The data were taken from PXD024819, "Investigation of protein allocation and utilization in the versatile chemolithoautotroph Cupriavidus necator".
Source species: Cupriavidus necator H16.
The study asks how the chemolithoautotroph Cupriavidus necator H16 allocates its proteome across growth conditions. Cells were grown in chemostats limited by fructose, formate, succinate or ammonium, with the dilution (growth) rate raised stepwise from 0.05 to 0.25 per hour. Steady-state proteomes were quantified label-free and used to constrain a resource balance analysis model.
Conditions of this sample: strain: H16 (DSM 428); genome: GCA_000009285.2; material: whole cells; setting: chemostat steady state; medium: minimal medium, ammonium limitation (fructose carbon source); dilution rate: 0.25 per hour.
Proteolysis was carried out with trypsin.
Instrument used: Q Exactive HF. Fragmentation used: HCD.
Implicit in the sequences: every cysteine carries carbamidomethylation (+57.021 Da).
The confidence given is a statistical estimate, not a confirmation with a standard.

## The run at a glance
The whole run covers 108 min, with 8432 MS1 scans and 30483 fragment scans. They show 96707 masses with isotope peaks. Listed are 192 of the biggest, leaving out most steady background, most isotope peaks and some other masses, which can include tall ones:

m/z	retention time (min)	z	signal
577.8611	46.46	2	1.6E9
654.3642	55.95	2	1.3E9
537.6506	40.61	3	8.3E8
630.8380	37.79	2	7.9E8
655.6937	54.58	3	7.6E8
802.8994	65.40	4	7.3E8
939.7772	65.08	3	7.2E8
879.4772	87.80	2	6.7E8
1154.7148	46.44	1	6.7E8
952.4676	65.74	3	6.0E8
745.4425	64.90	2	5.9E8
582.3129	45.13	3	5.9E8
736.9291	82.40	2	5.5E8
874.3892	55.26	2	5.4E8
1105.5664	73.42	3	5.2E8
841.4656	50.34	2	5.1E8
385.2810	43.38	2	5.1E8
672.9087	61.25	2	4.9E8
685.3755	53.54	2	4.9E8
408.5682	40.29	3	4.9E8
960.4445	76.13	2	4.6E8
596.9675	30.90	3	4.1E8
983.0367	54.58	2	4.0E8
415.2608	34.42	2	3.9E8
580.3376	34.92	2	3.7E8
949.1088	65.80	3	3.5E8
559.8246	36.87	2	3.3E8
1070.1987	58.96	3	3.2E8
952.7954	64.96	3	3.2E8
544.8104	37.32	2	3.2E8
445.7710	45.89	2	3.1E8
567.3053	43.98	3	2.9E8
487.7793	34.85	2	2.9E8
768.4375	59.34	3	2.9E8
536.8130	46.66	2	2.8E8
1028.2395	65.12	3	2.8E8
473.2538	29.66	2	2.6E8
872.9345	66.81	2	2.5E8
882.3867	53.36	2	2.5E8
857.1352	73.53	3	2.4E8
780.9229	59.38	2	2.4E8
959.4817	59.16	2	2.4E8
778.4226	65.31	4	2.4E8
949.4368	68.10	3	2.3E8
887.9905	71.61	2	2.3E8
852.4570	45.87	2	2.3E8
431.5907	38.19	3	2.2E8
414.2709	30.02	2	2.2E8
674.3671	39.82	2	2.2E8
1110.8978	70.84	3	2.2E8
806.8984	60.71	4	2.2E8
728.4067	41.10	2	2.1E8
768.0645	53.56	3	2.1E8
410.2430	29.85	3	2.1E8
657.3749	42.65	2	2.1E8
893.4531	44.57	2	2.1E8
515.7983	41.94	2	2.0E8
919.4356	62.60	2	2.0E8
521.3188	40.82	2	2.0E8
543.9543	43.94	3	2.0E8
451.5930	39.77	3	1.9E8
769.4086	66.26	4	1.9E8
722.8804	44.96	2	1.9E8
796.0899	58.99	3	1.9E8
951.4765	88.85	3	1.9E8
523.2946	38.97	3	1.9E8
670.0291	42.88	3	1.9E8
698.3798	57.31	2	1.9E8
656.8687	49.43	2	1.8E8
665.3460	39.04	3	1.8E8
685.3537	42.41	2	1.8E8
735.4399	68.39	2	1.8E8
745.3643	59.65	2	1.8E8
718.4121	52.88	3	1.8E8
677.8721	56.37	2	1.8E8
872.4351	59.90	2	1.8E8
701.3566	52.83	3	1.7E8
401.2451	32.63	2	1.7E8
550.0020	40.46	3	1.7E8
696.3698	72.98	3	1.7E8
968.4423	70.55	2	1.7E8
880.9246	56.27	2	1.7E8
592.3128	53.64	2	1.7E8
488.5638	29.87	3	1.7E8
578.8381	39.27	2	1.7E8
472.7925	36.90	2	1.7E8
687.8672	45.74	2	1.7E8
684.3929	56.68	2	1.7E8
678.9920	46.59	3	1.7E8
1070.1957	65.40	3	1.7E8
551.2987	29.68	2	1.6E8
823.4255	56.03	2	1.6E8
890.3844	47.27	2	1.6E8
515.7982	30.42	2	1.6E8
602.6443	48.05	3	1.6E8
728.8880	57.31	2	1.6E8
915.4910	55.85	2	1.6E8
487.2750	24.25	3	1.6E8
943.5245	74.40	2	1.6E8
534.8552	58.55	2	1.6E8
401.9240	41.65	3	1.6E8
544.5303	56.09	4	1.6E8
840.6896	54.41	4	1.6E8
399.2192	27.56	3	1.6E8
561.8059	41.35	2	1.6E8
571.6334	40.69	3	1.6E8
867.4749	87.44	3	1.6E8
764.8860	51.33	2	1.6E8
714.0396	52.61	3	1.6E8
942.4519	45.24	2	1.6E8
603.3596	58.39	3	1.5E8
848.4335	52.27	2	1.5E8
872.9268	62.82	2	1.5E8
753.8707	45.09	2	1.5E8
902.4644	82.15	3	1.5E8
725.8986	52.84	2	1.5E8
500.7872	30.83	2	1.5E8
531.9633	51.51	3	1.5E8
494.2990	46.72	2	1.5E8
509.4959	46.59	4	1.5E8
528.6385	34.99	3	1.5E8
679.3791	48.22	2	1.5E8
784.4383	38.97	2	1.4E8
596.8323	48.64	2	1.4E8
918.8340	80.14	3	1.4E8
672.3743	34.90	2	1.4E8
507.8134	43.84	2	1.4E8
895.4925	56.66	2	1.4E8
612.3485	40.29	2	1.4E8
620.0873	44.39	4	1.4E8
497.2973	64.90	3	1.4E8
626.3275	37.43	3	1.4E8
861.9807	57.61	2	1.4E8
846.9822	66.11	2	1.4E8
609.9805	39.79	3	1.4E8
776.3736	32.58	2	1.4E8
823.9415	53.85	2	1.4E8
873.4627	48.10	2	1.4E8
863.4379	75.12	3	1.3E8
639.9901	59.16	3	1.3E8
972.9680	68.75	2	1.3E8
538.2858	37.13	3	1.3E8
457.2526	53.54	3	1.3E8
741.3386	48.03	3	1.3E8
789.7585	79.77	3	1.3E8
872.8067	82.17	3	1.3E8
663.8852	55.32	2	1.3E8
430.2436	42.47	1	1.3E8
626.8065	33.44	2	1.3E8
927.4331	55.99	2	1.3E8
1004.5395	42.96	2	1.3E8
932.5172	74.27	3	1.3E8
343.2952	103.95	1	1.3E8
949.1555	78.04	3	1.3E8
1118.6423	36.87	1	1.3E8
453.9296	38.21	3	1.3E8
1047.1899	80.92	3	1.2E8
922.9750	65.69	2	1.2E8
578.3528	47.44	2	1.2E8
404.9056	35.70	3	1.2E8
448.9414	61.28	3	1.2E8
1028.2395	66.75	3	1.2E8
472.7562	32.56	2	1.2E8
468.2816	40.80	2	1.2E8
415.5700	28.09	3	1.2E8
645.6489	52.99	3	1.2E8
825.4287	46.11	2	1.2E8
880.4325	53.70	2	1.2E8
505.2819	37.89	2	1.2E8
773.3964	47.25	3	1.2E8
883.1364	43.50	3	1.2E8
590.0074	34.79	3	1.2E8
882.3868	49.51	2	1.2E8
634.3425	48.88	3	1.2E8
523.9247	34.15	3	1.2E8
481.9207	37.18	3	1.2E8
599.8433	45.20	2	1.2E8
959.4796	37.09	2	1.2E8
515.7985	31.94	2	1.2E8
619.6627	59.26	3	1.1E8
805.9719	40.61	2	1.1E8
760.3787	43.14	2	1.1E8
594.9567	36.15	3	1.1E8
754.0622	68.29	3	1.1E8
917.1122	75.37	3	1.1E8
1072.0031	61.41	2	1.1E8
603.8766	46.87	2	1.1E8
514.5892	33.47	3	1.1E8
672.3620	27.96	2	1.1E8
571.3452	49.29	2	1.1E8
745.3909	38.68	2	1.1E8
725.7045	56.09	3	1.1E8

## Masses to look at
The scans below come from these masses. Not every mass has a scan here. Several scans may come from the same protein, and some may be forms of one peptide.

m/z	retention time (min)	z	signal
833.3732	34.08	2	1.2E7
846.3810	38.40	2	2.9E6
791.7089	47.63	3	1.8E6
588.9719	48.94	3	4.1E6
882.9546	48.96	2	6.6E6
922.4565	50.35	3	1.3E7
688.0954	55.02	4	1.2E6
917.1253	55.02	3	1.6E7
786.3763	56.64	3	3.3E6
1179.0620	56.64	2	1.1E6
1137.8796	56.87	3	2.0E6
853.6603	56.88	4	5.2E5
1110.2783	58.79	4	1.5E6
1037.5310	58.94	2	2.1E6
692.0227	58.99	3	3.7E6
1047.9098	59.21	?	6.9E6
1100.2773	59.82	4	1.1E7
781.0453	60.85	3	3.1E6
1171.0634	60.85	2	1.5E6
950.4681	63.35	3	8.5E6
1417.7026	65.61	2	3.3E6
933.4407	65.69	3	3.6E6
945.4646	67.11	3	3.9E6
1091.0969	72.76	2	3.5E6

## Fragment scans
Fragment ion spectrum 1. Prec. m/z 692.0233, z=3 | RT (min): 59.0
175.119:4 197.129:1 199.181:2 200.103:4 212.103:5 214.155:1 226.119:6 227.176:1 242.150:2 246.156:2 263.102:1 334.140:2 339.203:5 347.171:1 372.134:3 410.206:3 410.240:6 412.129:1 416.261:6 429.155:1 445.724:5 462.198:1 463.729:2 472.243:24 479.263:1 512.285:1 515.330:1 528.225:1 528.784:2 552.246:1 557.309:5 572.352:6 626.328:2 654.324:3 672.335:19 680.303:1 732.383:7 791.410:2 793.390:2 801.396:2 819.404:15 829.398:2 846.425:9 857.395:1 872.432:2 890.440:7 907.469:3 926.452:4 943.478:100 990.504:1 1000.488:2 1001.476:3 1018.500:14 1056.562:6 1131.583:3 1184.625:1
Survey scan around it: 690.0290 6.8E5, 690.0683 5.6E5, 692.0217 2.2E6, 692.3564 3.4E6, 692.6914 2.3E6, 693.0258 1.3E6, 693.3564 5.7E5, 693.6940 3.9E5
Likeliest peptide: PQLAFDFAQIPNCGVGLAR
Confidence: high, 99%
Close rivals: none
From: Phosphoenolpyruvate synthase (ppsA, Q0KA33)
Identified fragments: 175.119 [y1], 200.103 [int AQ], 212.103 [int PN], 214.155 [int QL-CO], 226.119 [b2], 242.150 [int QL], 246.156 [y2], 263.102 [int FD], 334.140 [int AFD], 339.203 [b3], 347.171 [int FAQ], 372.134 [int PNC], 410.240 [b4], 416.261 [y4], 429.155 [int PNCG], 462.198 [int DFAQ], 463.729 [y9-NH3++], 472.243 [y9++], 515.330 [y5], 528.225 [int PNCGV], 528.784 [y10++], 557.309 [b5], 572.352 [y6], 654.324 [b6-H2O], 672.335 [b6], 732.383 [y7], 791.410 [a7], 801.396 [b7-H2O], 819.404 [b7], 829.398 [y8-NH3], 846.425 [y8], 872.432 [b8-H2O], 890.440 [b8], 926.452 [y9-NH3], 943.478 [y9], 990.504 [a9], 1000.488 [b9-H2O], 1001.476 [b9-NH3], 1018.500 [b9], 1056.562 [y10], 1131.583 [b10], 1184.625 [y11]

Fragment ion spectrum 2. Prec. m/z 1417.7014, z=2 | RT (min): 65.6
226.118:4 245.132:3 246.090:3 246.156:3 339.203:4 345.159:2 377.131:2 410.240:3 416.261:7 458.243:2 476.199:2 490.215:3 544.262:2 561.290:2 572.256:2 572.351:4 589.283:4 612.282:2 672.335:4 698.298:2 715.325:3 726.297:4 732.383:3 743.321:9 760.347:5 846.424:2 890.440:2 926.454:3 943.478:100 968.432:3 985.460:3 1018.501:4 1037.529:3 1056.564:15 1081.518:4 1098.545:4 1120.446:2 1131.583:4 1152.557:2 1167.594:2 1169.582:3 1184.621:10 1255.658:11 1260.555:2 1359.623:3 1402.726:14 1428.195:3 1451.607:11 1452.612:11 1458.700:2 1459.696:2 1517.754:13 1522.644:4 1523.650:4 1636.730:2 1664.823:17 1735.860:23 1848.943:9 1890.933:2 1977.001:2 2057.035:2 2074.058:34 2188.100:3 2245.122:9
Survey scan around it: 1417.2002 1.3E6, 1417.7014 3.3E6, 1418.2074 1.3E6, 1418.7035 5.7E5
Likeliest peptide: LMMNVGNPQLAFDFAQIPNCGVGLAR isolated at M+1
Confidence: high, 99%
Close rivals: none
From: Phosphoenolpyruvate synthase (ppsA, Q0KA33)
Identified fragments: 226.118 [int PQ], 245.132 [b2], 246.090 [int MN], 246.156 [y2], 339.203 [int PQL], 345.159 [int MNV], 377.131 [int MMN], 410.240 [int PQLA], 416.261 [y4], 476.199 [int MMNV], 490.215 [b4], 561.290 [a5], 572.256 [b5-NH3], 572.351 [y6], 589.283 [b5], 672.335 [int PQLAFD], 732.383 [y7], 743.321 [b7-NH3], 760.347 [b7], 846.424 [y8], 926.454 [y9-NH3], 943.478 [y9], 968.432 [b9-NH3], 985.460 [b9], 1037.529 [y19++], 1056.564 [y10], 1081.518 [b10-NH3], 1098.545 [b10], 1152.557 [b11-NH3], 1167.594 [y11-NH3], 1169.582 [b11], 1184.621 [y11], 1255.658 [y12], 1402.726 [y13], 1517.754 [y14], 1664.823 [y15], 1735.860 [y16], 1848.943 [y17], 1890.933 [b17], 1977.001 [y18], 2057.035 [y19-NH3], 2074.058 [y19], 2188.100 [y20], 2245.122 [y21]

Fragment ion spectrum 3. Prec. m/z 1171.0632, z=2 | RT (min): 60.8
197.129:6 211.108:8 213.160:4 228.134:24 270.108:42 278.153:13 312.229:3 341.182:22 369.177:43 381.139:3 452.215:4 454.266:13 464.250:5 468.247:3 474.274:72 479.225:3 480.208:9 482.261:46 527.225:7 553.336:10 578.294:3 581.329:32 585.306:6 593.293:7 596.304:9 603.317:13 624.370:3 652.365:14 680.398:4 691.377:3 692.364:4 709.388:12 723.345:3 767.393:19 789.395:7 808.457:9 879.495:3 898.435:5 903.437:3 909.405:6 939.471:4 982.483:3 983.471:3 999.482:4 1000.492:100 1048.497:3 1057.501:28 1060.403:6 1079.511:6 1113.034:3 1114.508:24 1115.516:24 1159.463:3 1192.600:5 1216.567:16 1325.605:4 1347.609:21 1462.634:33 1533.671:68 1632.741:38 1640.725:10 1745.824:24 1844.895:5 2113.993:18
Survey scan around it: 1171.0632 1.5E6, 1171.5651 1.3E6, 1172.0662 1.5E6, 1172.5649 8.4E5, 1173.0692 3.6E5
Likeliest peptide: VQPGDVLVADMTDPNWEPVMK
Confidence: high, 99%
Close rivals: none
From: Phosphoenolpyruvate synthase (ppsA, Q0KA33)
Identified fragments: 197.129 [int PV], 211.108 [b2-NH3], 213.160 [int VL], 228.134 [b2], 270.108 [int PGD], 278.153 [y2], 312.229 [int VLV], 369.177 [int PGDV], 474.274 [y4], 479.225 [b5-H2O], 480.208 [b5-NH3], 482.261 [int PGDVL], 527.225 [int PNWE], 578.294 [b6-H2O], 581.329 [int PGDVLV], 585.306 [y5-H2O], 596.304 [b6], 603.317 [y5], 691.377 [b7-H2O], 692.364 [b7-NH3], 709.388 [b7], 723.345 [int PNWEPV], 789.395 [y6], 808.457 [b8], 879.495 [b9], 903.437 [y7], 982.483 [y8-H2O], 983.471 [y8-NH3], 1000.492 [y8], 1048.497 [y19-H2O++], 1057.501 [y19++], 1115.516 [y9], 1216.567 [y10], 1347.609 [y11], 1462.634 [y12], 1533.671 [y13], 1632.741 [y14], 1745.824 [y15], 1844.895 [y16], 2113.993 [y19]

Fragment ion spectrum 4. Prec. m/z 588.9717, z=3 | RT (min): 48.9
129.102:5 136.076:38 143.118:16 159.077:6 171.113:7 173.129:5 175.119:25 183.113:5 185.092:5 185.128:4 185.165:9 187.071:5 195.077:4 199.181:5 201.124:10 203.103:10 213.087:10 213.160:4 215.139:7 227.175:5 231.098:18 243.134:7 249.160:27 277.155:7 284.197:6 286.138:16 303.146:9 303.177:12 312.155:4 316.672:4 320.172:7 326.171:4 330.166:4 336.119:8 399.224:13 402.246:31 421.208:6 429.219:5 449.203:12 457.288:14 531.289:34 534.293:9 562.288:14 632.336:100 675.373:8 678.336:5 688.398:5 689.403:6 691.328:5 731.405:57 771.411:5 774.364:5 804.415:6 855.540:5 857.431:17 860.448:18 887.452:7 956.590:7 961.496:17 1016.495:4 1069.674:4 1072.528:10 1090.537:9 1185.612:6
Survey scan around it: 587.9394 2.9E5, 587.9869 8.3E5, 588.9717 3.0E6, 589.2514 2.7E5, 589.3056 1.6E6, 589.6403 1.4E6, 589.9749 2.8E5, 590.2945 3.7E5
Likeliest peptide: IYDGLLETEVTEVQR
Confidence: high, 99%
Close rivals: none
From: Phosphoenolpyruvate synthase (ppsA, Q0KA33)
Identified fragments: 136.076 [imm Y], 143.118 [int GL-CO], 171.113 [int GL], 173.129 [int VT-CO], 175.119 [y1], 183.113 [int VT-H2O], 199.181 [int LL-CO], 201.124 [int VT], 203.103 [int ET-CO], 213.087 [int ET-H2O], 215.139 [int LE-CO], 227.175 [int LL], 231.098 [int ET], 243.134 [int LE], 249.160 [a2], 277.155 [b2], 284.197 [int GLL], 286.138 [int DGL], 303.177 [y2], 312.155 [int TEV-H2O], 316.672 [y5++], 330.166 [int TEV], 336.119 [int YDG], 399.224 [int DGLL], 402.246 [y3], 421.208 [a4], 449.203 [b4], 531.289 [y4], 534.293 [a5], 562.288 [b5], 632.336 [y5], 675.373 [b6], 731.405 [y6], 804.415 [b7], 860.448 [y7], 887.452 [b8-H2O], 961.496 [y8], 1016.495 [b9-H2O], 1072.528 [y9-H2O], 1090.537 [y9], 1185.612 [y10-H2O]

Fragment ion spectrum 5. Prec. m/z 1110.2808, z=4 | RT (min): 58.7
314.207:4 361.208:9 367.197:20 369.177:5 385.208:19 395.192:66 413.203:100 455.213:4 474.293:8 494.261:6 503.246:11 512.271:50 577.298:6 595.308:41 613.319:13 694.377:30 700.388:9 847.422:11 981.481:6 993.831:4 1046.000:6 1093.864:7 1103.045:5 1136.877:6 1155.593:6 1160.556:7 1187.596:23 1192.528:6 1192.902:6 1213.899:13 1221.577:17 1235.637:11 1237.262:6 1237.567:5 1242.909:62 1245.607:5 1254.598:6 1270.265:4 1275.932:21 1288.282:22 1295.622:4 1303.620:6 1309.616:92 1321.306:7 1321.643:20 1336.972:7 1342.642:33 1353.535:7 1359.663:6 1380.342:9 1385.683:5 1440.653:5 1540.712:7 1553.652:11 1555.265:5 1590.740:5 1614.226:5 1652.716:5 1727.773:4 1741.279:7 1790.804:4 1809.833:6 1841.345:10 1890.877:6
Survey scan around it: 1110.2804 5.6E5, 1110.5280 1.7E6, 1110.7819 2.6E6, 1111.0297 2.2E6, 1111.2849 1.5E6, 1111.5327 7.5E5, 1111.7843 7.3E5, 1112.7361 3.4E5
Likeliest peptide: (+26)-DGTLVTVSCAEGDEGRIYDGLLETEVTEVQRGDM(ox)PEIDVK
Confidence: low, 40%
Close rivals: other (low, 60%)
From: Phosphoenolpyruvate synthase (ppsA, Q0KA33), if the peptide is right
Identified fragments: 314.207 [int TLV], 361.208 [y3], 385.208 [a4], 395.192 [b4-H2O], 413.203 [b4], 455.213 [int PEID], 474.293 [y4], 494.261 [b5-H2O], 512.271 [b5], 595.308 [b6-H2O], 613.319 [b6], 694.377 [b7-H2O], 700.388 [y6], 847.422 [y7], 981.481 [y17++], 1046.000 [y18++], 1093.864 [y29+++], 1136.877 [y30+++], 1155.593 [y21-CH4SO++], 1160.556 [y31+++], 1187.596 [y21++], 1213.899 [y32+++], 1242.909 [y33+++], 1275.932 [y34+++], 1309.616 [y35+++], 1342.642 [y36+++], 1380.342 [y37+++], 1385.683 [y12-NH3]

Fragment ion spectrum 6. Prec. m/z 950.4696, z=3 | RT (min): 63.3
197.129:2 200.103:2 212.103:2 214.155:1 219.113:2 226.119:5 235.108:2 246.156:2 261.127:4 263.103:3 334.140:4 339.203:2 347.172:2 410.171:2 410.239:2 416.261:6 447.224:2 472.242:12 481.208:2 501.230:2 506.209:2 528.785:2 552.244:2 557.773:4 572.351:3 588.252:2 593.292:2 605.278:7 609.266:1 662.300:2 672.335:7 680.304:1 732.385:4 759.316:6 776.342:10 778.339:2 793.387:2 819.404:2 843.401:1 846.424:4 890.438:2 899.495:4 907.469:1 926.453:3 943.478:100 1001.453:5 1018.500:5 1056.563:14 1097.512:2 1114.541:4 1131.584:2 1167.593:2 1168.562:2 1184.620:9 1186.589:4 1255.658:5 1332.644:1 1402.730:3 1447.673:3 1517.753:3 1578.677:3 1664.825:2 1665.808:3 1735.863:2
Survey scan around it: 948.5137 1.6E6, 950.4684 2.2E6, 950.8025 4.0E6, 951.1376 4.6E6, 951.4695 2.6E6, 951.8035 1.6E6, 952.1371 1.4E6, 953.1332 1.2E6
Against scan 1, this peptide measures about 775.34 Da heavier. Shared peaks include that scan's y6, y7, y8, y9, y9++, y10, y10++ and y11. Moved by the same mass: scan 1's b2 to 1001.453 (b9 here), b3 to 1114.541 (b10 here), b5 to 1332.644 (b12 here), b6 to 1447.673 (b13 here).
Likeliest peptide: LM(ox)MNVGNPQLAFDFAQIPNCGVGLAR
Confidence: fairly high, 90%
Close rivals: LMM(ox)NVGNPQLAFDFAQIPNCGVGLAR (very low, 10%)
From: Phosphoenolpyruvate synthase (ppsA, Q0KA33)
Identified fragments (best match): 197.129 [b2-CH4SO], 200.103 [int AQ], 212.103 [int NP], 219.113 [int AF], 226.119 [int PQ], 235.108 [int FD-CO], 246.156 [y2], 261.127 [b2], 263.103 [int FD], 334.140 [int AFD], 339.203 [int PQL], 347.172 [int FAQ], 410.171 [int FDF], 410.239 [int PQLA], 416.261 [y4], 447.224 [int LAFD], 472.242 [y9++], 481.208 [int AFDF], 506.209 [b4], 528.785 [y10++], 572.351 [y6], 588.252 [b5-NH3], 605.278 [b5], 662.300 [b6], 672.335 [int PQLAFD], 732.385 [y7], 759.316 [b7-NH3], 776.342 [b7], 846.424 [y8], 926.453 [y9-NH3], 943.478 [y9], 1001.453 [b9], 1056.563 [y10], 1097.512 [b10-NH3], 1114.541 [b10], 1167.593 [y11-NH3], 1184.620 [y11], 1255.658 [y12], 1332.644 [b12], 1402.730 [y13], 1447.673 [b13], 1517.753 [y14], 1664.825 [y15], 1735.863 [y16]

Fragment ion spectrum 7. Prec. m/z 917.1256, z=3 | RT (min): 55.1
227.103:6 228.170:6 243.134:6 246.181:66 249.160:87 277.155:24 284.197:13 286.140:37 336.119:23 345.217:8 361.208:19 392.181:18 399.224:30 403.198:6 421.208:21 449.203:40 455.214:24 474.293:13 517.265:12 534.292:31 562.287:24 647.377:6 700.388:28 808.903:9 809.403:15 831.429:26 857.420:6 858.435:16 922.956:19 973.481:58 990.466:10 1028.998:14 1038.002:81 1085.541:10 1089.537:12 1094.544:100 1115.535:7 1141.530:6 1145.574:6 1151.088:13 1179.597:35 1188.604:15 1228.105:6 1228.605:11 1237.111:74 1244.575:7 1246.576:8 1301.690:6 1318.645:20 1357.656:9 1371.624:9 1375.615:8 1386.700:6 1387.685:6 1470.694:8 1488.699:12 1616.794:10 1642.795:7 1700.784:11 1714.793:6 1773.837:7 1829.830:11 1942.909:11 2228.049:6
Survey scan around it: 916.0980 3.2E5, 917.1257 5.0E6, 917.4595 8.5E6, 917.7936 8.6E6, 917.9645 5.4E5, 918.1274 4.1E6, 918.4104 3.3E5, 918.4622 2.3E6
Compared with scan 4, the neutral mass is about 984.46 Da heavier. Recurring here: scan 4's b2, b4 and b5. Moved by the same mass, divided by the ion's charge: that scan's y3 to 1386.700 (y12 here), y5 to 1616.794 (y14 here), y5++ to 808.903 (y14++ here).
Likeliest peptide: IYDGLLETEVTEVQRGDMPEIDVK
Confidence: high, 99%
Close rivals: none
From: Phosphoenolpyruvate synthase (ppsA, Q0KA33)
Identified fragments: 227.103 [int PE], 228.170 [y2-H2O], 243.134 [int LE], 246.181 [y2], 249.160 [a2], 277.155 [b2], 284.197 [int GLL], 286.140 [int DGL], 336.119 [int YDG], 361.208 [y3], 392.181 [b3], 399.224 [int DGLL], 421.208 [a4], 449.203 [b4], 455.214 [int PEID], 474.293 [y4], 534.292 [a5], 562.287 [b5], 700.388 [y6], 808.903 [y14++], 809.403 [y14++ M+1], 831.429 [y7], 858.435 [y15++], 922.956 [y16++], 973.481 [y17++], 1028.998 [y18-H2O++], 1038.002 [y18++], 1085.541 [y19-H2O++], 1094.544 [y19++], 1151.088 [y20++], 1179.597 [y21++], 1228.105 [y22-H2O++], 1228.605 [y22-NH3++], 1237.111 [y22++], 1318.645 [y23++], 1386.700 [y12], 1616.794 [y14]
Likely co-fragmented peptide: FAADGAIVVLCDVQEAR (2+), giving 990.466 [y8], 1089.537 [y9], 1188.604 [y10], 1301.690 [y11]

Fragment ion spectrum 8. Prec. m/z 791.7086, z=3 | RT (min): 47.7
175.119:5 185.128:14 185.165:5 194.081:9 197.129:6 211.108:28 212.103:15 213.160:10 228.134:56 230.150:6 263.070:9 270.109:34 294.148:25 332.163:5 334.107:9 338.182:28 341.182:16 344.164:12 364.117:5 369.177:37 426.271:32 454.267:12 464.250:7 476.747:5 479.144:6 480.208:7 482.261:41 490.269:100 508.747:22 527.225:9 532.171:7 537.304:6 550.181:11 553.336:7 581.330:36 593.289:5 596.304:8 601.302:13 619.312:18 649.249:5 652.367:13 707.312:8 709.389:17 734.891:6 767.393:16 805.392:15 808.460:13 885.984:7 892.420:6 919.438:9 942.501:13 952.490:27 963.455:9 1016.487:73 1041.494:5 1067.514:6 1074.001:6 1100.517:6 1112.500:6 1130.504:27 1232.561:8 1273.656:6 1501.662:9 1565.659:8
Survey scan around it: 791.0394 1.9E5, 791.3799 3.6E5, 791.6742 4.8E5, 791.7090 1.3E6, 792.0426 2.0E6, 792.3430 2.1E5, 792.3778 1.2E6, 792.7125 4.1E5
Relative to scan 3, the neutral mass is about 31.99 Da heavier. Shared peaks include that scan's b2, b6, b7 and b8. Shifted by that mass: that scan's y13 to 1565.659.
Likeliest peptide: VQPGDVLVADM(ox)TDPNWEPVM(ox)K
Confidence: high, 99%
Close rivals: none
From: Phosphoenolpyruvate synthase (ppsA, Q0KA33)
Identified fragments: 185.165 [int VL-CO], 197.129 [int PV], 211.108 [b2-NH3], 212.103 [int PN], 213.160 [int VL], 228.134 [b2], 230.150 [y2-CH4SO], 263.070 [int DM(ox)], 270.109 [int PGD], 294.148 [y2], 334.107 [int ADM(ox)], 344.164 [int PVM(ox)], 364.117 [int DM(ox)T], 369.177 [int PGDV], 426.271 [y4-CH4SO], 476.747 [y8-CH4SO++], 479.144 [int DM(ox)TD], 480.208 [b5-NH3], 482.261 [int PGDVL], 490.269 [y4], 508.747 [y8++], 527.225 [int PNWE], 581.330 [int PGDVLV], 596.304 [b6], 601.302 [y5-H2O], 619.312 [y5], 709.389 [b7], 805.392 [y6], 808.460 [b8], 919.438 [y7], 952.490 [y8-CH4SO], 1016.487 [y8], 1067.514 [y9-CH4SO], 1232.561 [y10], 1501.662 [y13-CH4SO], 1565.659 [y13]

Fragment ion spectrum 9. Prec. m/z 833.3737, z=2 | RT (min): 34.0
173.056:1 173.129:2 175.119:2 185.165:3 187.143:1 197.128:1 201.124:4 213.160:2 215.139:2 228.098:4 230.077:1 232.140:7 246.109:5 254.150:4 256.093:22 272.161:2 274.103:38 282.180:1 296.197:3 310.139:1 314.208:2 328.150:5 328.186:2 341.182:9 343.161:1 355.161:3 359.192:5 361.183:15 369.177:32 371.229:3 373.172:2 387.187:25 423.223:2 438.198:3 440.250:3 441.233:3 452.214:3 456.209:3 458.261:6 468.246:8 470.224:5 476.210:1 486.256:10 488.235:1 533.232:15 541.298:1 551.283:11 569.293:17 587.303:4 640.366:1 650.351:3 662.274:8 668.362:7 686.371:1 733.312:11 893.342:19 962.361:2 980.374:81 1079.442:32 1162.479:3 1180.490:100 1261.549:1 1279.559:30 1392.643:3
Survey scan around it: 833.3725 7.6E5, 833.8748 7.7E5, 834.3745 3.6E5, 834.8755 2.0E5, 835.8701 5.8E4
Likeliest peptide: DGTLVTVSCAEGDEGR
Confidence: high, 99%
Close rivals: none
From: Phosphoenolpyruvate synthase (ppsA, Q0KA33)
Identified fragments: 173.056 [b2], 173.129 [int VT-CO], 175.119 [y1], 185.165 [int LV-CO], 187.143 [int TL-CO], 197.128 [int TL-H2O], 201.124 [int VT], 213.160 [int LV], 215.139 [int TL], 232.140 [y2], 246.109 [a3], 254.150 [int GTL-H2O], 256.093 [b3-H2O], 272.161 [int GTL], 274.103 [b3], 296.197 [int TLV-H2O], 314.208 [int TLV], 359.192 [a4], 361.183 [y3], 369.177 [b4-H2O], 371.229 [int GTLV], 387.187 [b4], 458.261 [a5], 468.246 [b5-H2O], 476.210 [y4], 486.256 [b5], 533.232 [y5], 569.293 [b6-H2O], 587.303 [b6], 662.274 [y6], 668.362 [b7-H2O], 686.371 [b7], 733.312 [y7], 893.342 [y8], 962.361 [y9-H2O], 980.374 [y9], 1079.442 [y10], 1162.479 [y11-H2O], 1180.490 [y11], 1261.549 [y12-H2O], 1279.559 [y12], 1392.643 [y13]

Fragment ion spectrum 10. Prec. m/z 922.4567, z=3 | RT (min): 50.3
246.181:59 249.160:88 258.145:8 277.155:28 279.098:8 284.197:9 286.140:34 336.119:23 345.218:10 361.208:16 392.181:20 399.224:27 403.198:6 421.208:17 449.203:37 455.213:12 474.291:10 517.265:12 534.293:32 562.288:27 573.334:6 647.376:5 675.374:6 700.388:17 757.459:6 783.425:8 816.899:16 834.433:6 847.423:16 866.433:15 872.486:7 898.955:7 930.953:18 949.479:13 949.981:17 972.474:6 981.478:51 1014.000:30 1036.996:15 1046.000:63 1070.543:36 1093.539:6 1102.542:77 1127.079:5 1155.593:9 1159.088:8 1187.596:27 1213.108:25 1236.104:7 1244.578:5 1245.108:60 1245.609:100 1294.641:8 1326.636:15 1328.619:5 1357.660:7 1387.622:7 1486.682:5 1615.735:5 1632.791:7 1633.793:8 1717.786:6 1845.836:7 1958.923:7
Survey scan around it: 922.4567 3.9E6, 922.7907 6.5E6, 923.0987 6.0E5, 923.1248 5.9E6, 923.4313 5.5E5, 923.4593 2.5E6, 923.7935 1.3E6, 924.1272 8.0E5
Compared with scan 7, this peptide measures about 15.99 Da heavier. The peaks in common include scan 7's b2, b3, b4, b5, y2, y3, y4 and y6. Moved by the same mass, divided by the ion's charge: scan 7's y7 to 847.423, y14 to 1632.791, y14++ to 816.899, y15++ to 866.433, y16++ to 930.953.
Likeliest peptide: IYDGLLETEVTEVQRGDM(ox)PEIDVK
Confidence: high, 99%
Close rivals: none
From: Phosphoenolpyruvate synthase (ppsA, Q0KA33)
Identified fragments: 246.181 [y2], 249.160 [a2], 277.155 [b2], 279.098 [int YD], 284.197 [int GLL], 286.140 [int DGL], 336.119 [int YDG], 361.208 [y3], 392.181 [b3], 399.224 [int DGLL], 421.208 [a4], 449.203 [b4], 455.213 [int PEID], 474.291 [y4], 534.293 [a5], 562.288 [b5], 647.376 [a6], 675.374 [b6], 700.388 [y6], 783.425 [y7-CH4SO], 816.899 [y14++], 834.433 [y15-CH4SO++], 847.423 [y7], 866.433 [y15++], 898.955 [y16-CH4SO++], 930.953 [y16++], 949.479 [y17-CH4SO++], 949.981 [y17-CH4SO++ M+1], 972.474 [y17-H2O++], 981.478 [y17++], 1014.000 [y18-CH4SO++], 1036.996 [y18-H2O++], 1046.000 [y18++], 1070.543 [y19-CH4SO++], 1093.539 [y19-H2O++], 1102.542 [y19++], 1127.079 [y20-CH4SO++], 1155.593 [y21-CH4SO++], 1159.088 [y20++], 1187.596 [y21++], 1213.108 [y22-CH4SO++], 1236.104 [y22-H2O++], 1245.108 [y22++], 1245.609 [y22++ M+1], 1294.641 [y23-CH4SO++], 1326.636 [y23++], 1632.791 [y14], 1633.793 [y14 M+1]

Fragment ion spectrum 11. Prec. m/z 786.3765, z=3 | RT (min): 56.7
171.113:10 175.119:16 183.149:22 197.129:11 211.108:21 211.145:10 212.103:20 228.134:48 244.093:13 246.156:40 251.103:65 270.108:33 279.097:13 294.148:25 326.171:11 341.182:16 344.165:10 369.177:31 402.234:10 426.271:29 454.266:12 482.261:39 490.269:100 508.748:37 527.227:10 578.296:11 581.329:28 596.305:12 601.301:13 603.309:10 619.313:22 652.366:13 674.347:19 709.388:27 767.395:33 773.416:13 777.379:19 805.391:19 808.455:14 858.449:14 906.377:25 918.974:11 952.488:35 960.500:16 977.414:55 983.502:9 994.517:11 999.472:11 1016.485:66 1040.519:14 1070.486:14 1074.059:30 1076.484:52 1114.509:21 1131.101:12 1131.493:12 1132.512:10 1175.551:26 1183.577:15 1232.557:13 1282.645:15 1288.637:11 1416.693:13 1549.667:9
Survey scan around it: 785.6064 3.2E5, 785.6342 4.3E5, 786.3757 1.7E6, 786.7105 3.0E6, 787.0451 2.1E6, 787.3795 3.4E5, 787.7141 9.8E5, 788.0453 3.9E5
Compared with scan 8, the neutral mass is about 16.00 Da lighter. Shared peaks include that scan's b8, y2, y4, y5, y6, y8, y8++ and y10. Shifted by that mass: that scan's y13 to 1549.667.
Likeliest peptide: VQPGDVLVADMTDPNWEPVM(ox)K
Confidence: high, 99%
Close rivals: none
From: Phosphoenolpyruvate synthase (ppsA, Q0KA33)
Identified fragments: 211.108 [b2-NH3], 228.134 [b2], 270.108 [int PGD], 294.148 [y2], 326.171 [int EPV], 344.165 [int PVM(ox)], 369.177 [int PGDV], 426.271 [y4-CH4SO], 482.261 [int PGDVL], 490.269 [y4], 508.748 [y8++], 527.227 [int PNWE], 578.296 [b6-H2O], 581.329 [int PGDVLV], 596.305 [b6], 601.301 [y5-H2O], 619.313 [y5], 709.388 [b7], 805.391 [y6], 808.455 [b8], 952.488 [y8-CH4SO], 994.517 [b10], 1016.485 [y8], 1232.557 [y10], 1549.667 [y13]

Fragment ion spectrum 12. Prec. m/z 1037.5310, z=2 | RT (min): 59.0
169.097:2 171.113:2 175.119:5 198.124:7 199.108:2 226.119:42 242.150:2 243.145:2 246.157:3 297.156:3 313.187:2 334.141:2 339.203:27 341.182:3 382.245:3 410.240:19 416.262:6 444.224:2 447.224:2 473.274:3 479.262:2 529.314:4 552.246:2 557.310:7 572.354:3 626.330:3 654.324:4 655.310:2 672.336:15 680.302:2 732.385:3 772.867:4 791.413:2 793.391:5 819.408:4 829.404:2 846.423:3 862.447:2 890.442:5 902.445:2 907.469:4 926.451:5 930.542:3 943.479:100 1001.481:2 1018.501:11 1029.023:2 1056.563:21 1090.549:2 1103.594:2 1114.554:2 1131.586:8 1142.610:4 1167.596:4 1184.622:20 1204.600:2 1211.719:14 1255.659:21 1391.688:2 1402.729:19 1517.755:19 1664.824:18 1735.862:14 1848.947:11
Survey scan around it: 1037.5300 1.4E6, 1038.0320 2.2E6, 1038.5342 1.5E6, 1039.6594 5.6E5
Same neutral mass as scan 1, in a different charge state and at about the same time. Recurring here: scan 1's y2, y4, y6, y7, y8, y9, y10 and y11.
Likeliest peptide: PQLAFDFAQIPNCGVGLAR
Confidence: high, 99%
Close rivals: none
From: Phosphoenolpyruvate synthase (ppsA, Q0KA33)
Identified fragments: 171.113 [int GL], 175.119 [y1], 198.124 [a2], 226.119 [b2], 242.150 [int QL], 246.157 [y2], 313.187 [int QLA], 334.141 [int AFD], 339.203 [b3], 382.245 [a4], 410.240 [b4], 416.262 [y4], 447.224 [int LAFD], 529.314 [a5], 557.310 [b5], 572.354 [y6], 654.324 [b6-H2O], 655.310 [b6-NH3], 672.336 [b6], 732.385 [y7], 791.413 [a7], 819.408 [b7], 829.404 [y8-NH3], 846.423 [y8], 862.447 [a8], 890.442 [b8], 926.451 [y9-NH3], 943.479 [y9], 1001.481 [b9-NH3], 1018.501 [b9], 1029.023 [precursor-NH3++], 1056.563 [y10], 1103.594 [a10], 1114.554 [b10-NH3], 1131.586 [b10], 1167.596 [y11-NH3], 1184.622 [y11], 1255.659 [y12], 1402.729 [y13], 1517.755 [y14], 1664.824 [y15], 1735.862 [y16], 1848.947 [y17]

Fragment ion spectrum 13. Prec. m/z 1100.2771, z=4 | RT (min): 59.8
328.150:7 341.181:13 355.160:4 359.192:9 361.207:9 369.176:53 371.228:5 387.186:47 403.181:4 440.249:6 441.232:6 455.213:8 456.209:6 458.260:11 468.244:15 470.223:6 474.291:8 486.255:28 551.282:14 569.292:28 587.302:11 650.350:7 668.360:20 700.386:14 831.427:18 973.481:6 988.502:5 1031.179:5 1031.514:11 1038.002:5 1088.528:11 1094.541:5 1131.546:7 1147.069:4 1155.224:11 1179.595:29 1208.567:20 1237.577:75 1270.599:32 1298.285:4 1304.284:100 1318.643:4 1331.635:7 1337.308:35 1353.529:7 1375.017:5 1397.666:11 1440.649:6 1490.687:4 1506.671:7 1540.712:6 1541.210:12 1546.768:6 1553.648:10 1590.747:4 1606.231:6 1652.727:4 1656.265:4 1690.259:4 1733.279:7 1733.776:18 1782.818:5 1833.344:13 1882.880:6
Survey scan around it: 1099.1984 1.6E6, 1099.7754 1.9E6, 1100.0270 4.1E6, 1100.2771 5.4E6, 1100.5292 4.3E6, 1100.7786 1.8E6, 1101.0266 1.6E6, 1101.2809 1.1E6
Likeliest peptide: DGTLVTVSCAEGDEGRIYDGLLETEVTEVQRGDMPEIDVK isolated at M+2
Confidence: fairly high, 90%
Close rivals: none
From: Phosphoenolpyruvate synthase (ppsA, Q0KA33)
Identified fragments: 359.192 [a4], 361.207 [y3], 369.176 [b4-H2O], 371.228 [int GTLV], 387.186 [b4], 455.213 [int PEID], 458.260 [a5], 468.244 [b5-H2O], 474.291 [y4], 486.255 [b5], 569.292 [b6-H2O], 587.302 [b6], 668.360 [b7-H2O], 700.386 [y6], 831.427 [y7], 973.481 [y17++], 1031.179 [y27+++], 1031.514 [y27+++ M+1], 1038.002 [y18++], 1088.528 [y29+++], 1094.541 [y19++], 1131.546 [y30+++], 1155.224 [y31+++], 1179.595 [y21++], 1208.567 [y32+++], 1237.577 [y33+++], 1270.599 [y34+++], 1304.284 [y35+++], 1318.643 [y23++], 1337.308 [y36+++]

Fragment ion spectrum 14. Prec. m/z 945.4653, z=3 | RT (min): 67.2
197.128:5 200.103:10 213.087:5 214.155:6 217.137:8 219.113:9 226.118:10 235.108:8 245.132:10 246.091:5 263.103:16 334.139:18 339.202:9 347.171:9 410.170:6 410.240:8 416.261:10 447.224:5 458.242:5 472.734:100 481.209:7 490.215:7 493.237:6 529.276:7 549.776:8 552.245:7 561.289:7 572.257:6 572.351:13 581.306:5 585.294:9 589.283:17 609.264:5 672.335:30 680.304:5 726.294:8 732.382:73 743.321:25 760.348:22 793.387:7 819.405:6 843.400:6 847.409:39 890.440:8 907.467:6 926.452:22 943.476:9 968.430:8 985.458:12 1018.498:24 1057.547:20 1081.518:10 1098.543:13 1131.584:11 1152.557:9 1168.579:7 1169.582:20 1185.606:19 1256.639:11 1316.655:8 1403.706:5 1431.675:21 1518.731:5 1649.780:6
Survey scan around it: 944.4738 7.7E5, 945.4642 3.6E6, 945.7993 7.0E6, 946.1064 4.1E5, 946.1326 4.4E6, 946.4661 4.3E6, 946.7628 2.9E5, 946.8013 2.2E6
Against scan 6, this peptide measures about 15.01 Da lighter. Recurring here: that scan's y4, y6 and y7.
Likeliest peptide: LMMNVGNPQLAFDFAQIPN(deam)CGVGLAR
Confidence: high, 99%
Close rivals: none
From: Phosphoenolpyruvate synthase (ppsA, Q0KA33)
Identified fragments: 200.103 [int AQ], 213.087 [int PN(deam)], 217.137 [a2], 219.113 [int AF], 226.118 [int PQ], 235.108 [int FD-CO], 245.132 [b2], 246.091 [int MN], 263.103 [int FD], 334.139 [int AFD], 339.202 [int PQL], 347.171 [int FAQ], 410.170 [int FDF], 410.240 [int PQLA], 416.261 [y4], 447.224 [int LAFD], 472.734 [y9++], 481.209 [int AFDF], 490.215 [b4], 529.276 [y10++], 561.289 [a5], 572.257 [b5-NH3], 572.351 [y6], 589.283 [b5], 672.335 [int PQLAFD], 732.382 [y7], 743.321 [b7-NH3], 760.348 [b7], 847.409 [y8], 968.430 [b9-NH3], 985.458 [b9], 1057.547 [y10], 1081.518 [b10-NH3], 1098.543 [b10], 1152.557 [b11-NH3], 1168.579 [y11-NH3], 1169.582 [b11], 1185.606 [y11], 1256.639 [y12], 1316.655 [b12], 1403.706 [y13], 1431.675 [b13], 1518.731 [y14], 1649.780 [b15]

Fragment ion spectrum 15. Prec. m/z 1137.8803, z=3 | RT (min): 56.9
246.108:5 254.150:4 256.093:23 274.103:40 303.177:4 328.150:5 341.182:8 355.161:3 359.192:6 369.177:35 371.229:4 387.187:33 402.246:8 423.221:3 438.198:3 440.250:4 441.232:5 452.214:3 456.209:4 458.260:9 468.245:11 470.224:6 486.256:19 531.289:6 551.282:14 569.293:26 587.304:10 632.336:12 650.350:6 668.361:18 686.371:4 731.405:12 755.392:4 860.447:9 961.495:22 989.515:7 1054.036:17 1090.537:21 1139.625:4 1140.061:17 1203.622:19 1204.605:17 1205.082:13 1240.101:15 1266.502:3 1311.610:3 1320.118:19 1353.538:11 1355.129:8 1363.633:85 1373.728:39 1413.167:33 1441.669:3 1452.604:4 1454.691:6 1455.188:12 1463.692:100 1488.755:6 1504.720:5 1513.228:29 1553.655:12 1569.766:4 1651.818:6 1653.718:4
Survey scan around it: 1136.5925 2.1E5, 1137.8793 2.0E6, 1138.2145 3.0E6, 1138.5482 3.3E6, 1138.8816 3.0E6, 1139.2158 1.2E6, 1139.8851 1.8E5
Relative to scan 4, this peptide measures about 1646.73 Da heavier. Shared peaks include scan 4's y2, y3, y4, y5, y6, y7, y8 and y9.
Likeliest peptide: DGTLVTVSCAEGDEGRIYDGLLETEVTEVQR
Confidence: high, 99%
Close rivals: none
From: Phosphoenolpyruvate synthase (ppsA, Q0KA33)
Identified fragments: 246.108 [a3], 256.093 [b3-H2O], 274.103 [b3], 303.177 [y2], 359.192 [a4], 369.177 [b4-H2O], 371.229 [int GTLV], 387.187 [b4], 402.246 [y3], 458.260 [a5], 468.245 [b5-H2O], 486.256 [b5], 531.289 [y4], 569.293 [b6-H2O], 587.304 [b6], 632.336 [y5], 668.361 [b7-H2O], 686.371 [b7], 731.405 [y6], 755.392 [b8-H2O], 860.447 [y7], 961.495 [y8], 989.515 [y17++], 1054.036 [y18++], 1090.537 [y9], 1140.061 [y20++], 1203.622 [y10], 1240.101 [y22++], 1311.610 [y23-NH3++], 1320.118 [y23++], 1355.129 [y24-NH3++], 1363.633 [y24++], 1373.728 [y12], 1413.167 [y25++], 1454.691 [y26-H2O++], 1455.188 [y26-NH3++], 1463.692 [y26++], 1488.755 [y13], 1504.720 [y27-NH3++], 1513.228 [y27++], 1569.766 [y28++], 1651.818 [y14]

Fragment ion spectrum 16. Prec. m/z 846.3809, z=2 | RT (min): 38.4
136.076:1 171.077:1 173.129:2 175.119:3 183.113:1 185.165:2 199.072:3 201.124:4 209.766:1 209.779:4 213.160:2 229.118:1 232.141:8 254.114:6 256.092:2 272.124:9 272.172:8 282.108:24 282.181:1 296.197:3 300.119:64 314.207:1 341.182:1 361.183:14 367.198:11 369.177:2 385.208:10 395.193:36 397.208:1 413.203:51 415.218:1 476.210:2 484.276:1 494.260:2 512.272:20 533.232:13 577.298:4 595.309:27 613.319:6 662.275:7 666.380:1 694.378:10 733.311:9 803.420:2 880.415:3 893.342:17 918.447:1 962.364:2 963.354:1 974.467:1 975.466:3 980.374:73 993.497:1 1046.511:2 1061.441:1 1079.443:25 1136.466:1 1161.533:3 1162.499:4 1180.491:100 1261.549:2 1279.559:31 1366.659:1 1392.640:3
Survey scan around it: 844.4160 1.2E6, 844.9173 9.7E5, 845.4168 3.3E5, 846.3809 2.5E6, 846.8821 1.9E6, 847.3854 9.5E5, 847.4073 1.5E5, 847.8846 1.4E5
Compared with scan 9, the neutral mass is about 26.01 Da heavier. Shared peaks include that scan's y6, y7, y8, y9, y10, y11, y12 and y13. Shifted by that mass: that scan's b2 to 199.072, b3 to 300.119, b4 to 413.203, b5 to 512.272, b6 to 613.319.
Likeliest peptide: (+26)-DGTLVTVSCAEGDEGR
Confidence: fairly high, 85%
Close rivals: other (very low, 15%)
From: Phosphoenolpyruvate synthase (ppsA, Q0KA33)
Identified fragments: 171.077 [a2], 173.129 [int VT-CO], 175.119 [y1], 183.113 [int VT-H2O], 185.165 [int LV-CO], 199.072 [b2], 201.124 [int VT], 213.160 [int LV], 232.141 [y2], 272.124 [a3], 282.108 [b3-H2O], 296.197 [int TLV-H2O], 300.119 [b3], 314.207 [int TLV], 361.183 [y3], 385.208 [a4], 395.193 [b4-H2O], 413.203 [b4], 476.210 [y4], 484.276 [a5], 494.260 [b5-H2O], 512.272 [b5], 533.232 [y5], 595.309 [b6-H2O], 613.319 [b6], 662.275 [y6], 694.378 [b7-H2O], 733.311 [y7], 893.342 [y8], 962.364 [y9-H2O], 963.354 [y9-NH3], 980.374 [y9], 1061.441 [y10-H2O], 1079.443 [y10], 1180.491 [y11], 1261.549 [y12-H2O], 1279.559 [y12], 1392.640 [y13]

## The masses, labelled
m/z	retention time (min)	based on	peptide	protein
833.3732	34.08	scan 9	DGTLVTVSCAEGDEGR	ppsA
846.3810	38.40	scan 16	(+26)-DGTLVTVSCAEGDEGR	ppsA
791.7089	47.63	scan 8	VQPGDVLVADM(ox)TDPNWEPVM(ox)K	ppsA
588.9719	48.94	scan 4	IYDGLLETEVTEVQR	ppsA
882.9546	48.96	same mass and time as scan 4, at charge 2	IYDGLLETEVTEVQR	ppsA
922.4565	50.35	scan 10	IYDGLLETEVTEVQRGDM(ox)PEIDVK	ppsA
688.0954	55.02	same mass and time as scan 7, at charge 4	IYDGLLETEVTEVQRGDMPEIDVK	ppsA
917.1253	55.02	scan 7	IYDGLLETEVTEVQRGDMPEIDVK	ppsA
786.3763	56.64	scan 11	VQPGDVLVADMTDPNWEPVM(ox)K	ppsA
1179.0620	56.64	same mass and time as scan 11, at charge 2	VQPGDVLVADMTDPNWEPVM(ox)K	ppsA
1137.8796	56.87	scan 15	DGTLVTVSCAEGDEGRIYDGLLETEVTEVQR	ppsA
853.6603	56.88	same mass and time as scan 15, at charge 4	DGTLVTVSCAEGDEGRIYDGLLETEVTEVQR	ppsA
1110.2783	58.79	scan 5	(+26)-DGTLVTVSCAEGDEGRIYDGLLETEVTEVQRGDM(ox)PEIDVK (only a guess)	ppsA, if the peptide is right
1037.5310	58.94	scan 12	PQLAFDFAQIPNCGVGLAR	ppsA
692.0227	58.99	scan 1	PQLAFDFAQIPNCGVGLAR	ppsA
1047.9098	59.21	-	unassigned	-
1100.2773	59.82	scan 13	DGTLVTVSCAEGDEGRIYDGLLETEVTEVQRGDMPEIDVK isolated at M+2	ppsA
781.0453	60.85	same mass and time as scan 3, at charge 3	VQPGDVLVADMTDPNWEPVMK	ppsA
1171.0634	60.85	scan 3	VQPGDVLVADMTDPNWEPVMK	ppsA
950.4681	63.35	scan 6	LM(ox)MNVGNPQLAFDFAQIPNCGVGLAR (site uncertain)	ppsA
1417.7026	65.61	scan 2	LMMNVGNPQLAFDFAQIPNCGVGLAR isolated at M+1	ppsA
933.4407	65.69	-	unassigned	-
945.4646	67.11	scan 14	LMMNVGNPQLAFDFAQIPN(deam)CGVGLAR	ppsA
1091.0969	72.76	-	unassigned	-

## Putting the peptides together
- Scans 1, 2, 3, 4, 6, 7, 8, 9, 10, 11, 12, 13, 14, 15 and 16: 8 peptides of Phosphoenolpyruvate synthase (ppsA, Q0KA33). These scans cover residues 389-409 and 449-514 of its 794 residues. Scan 5 may belong here too.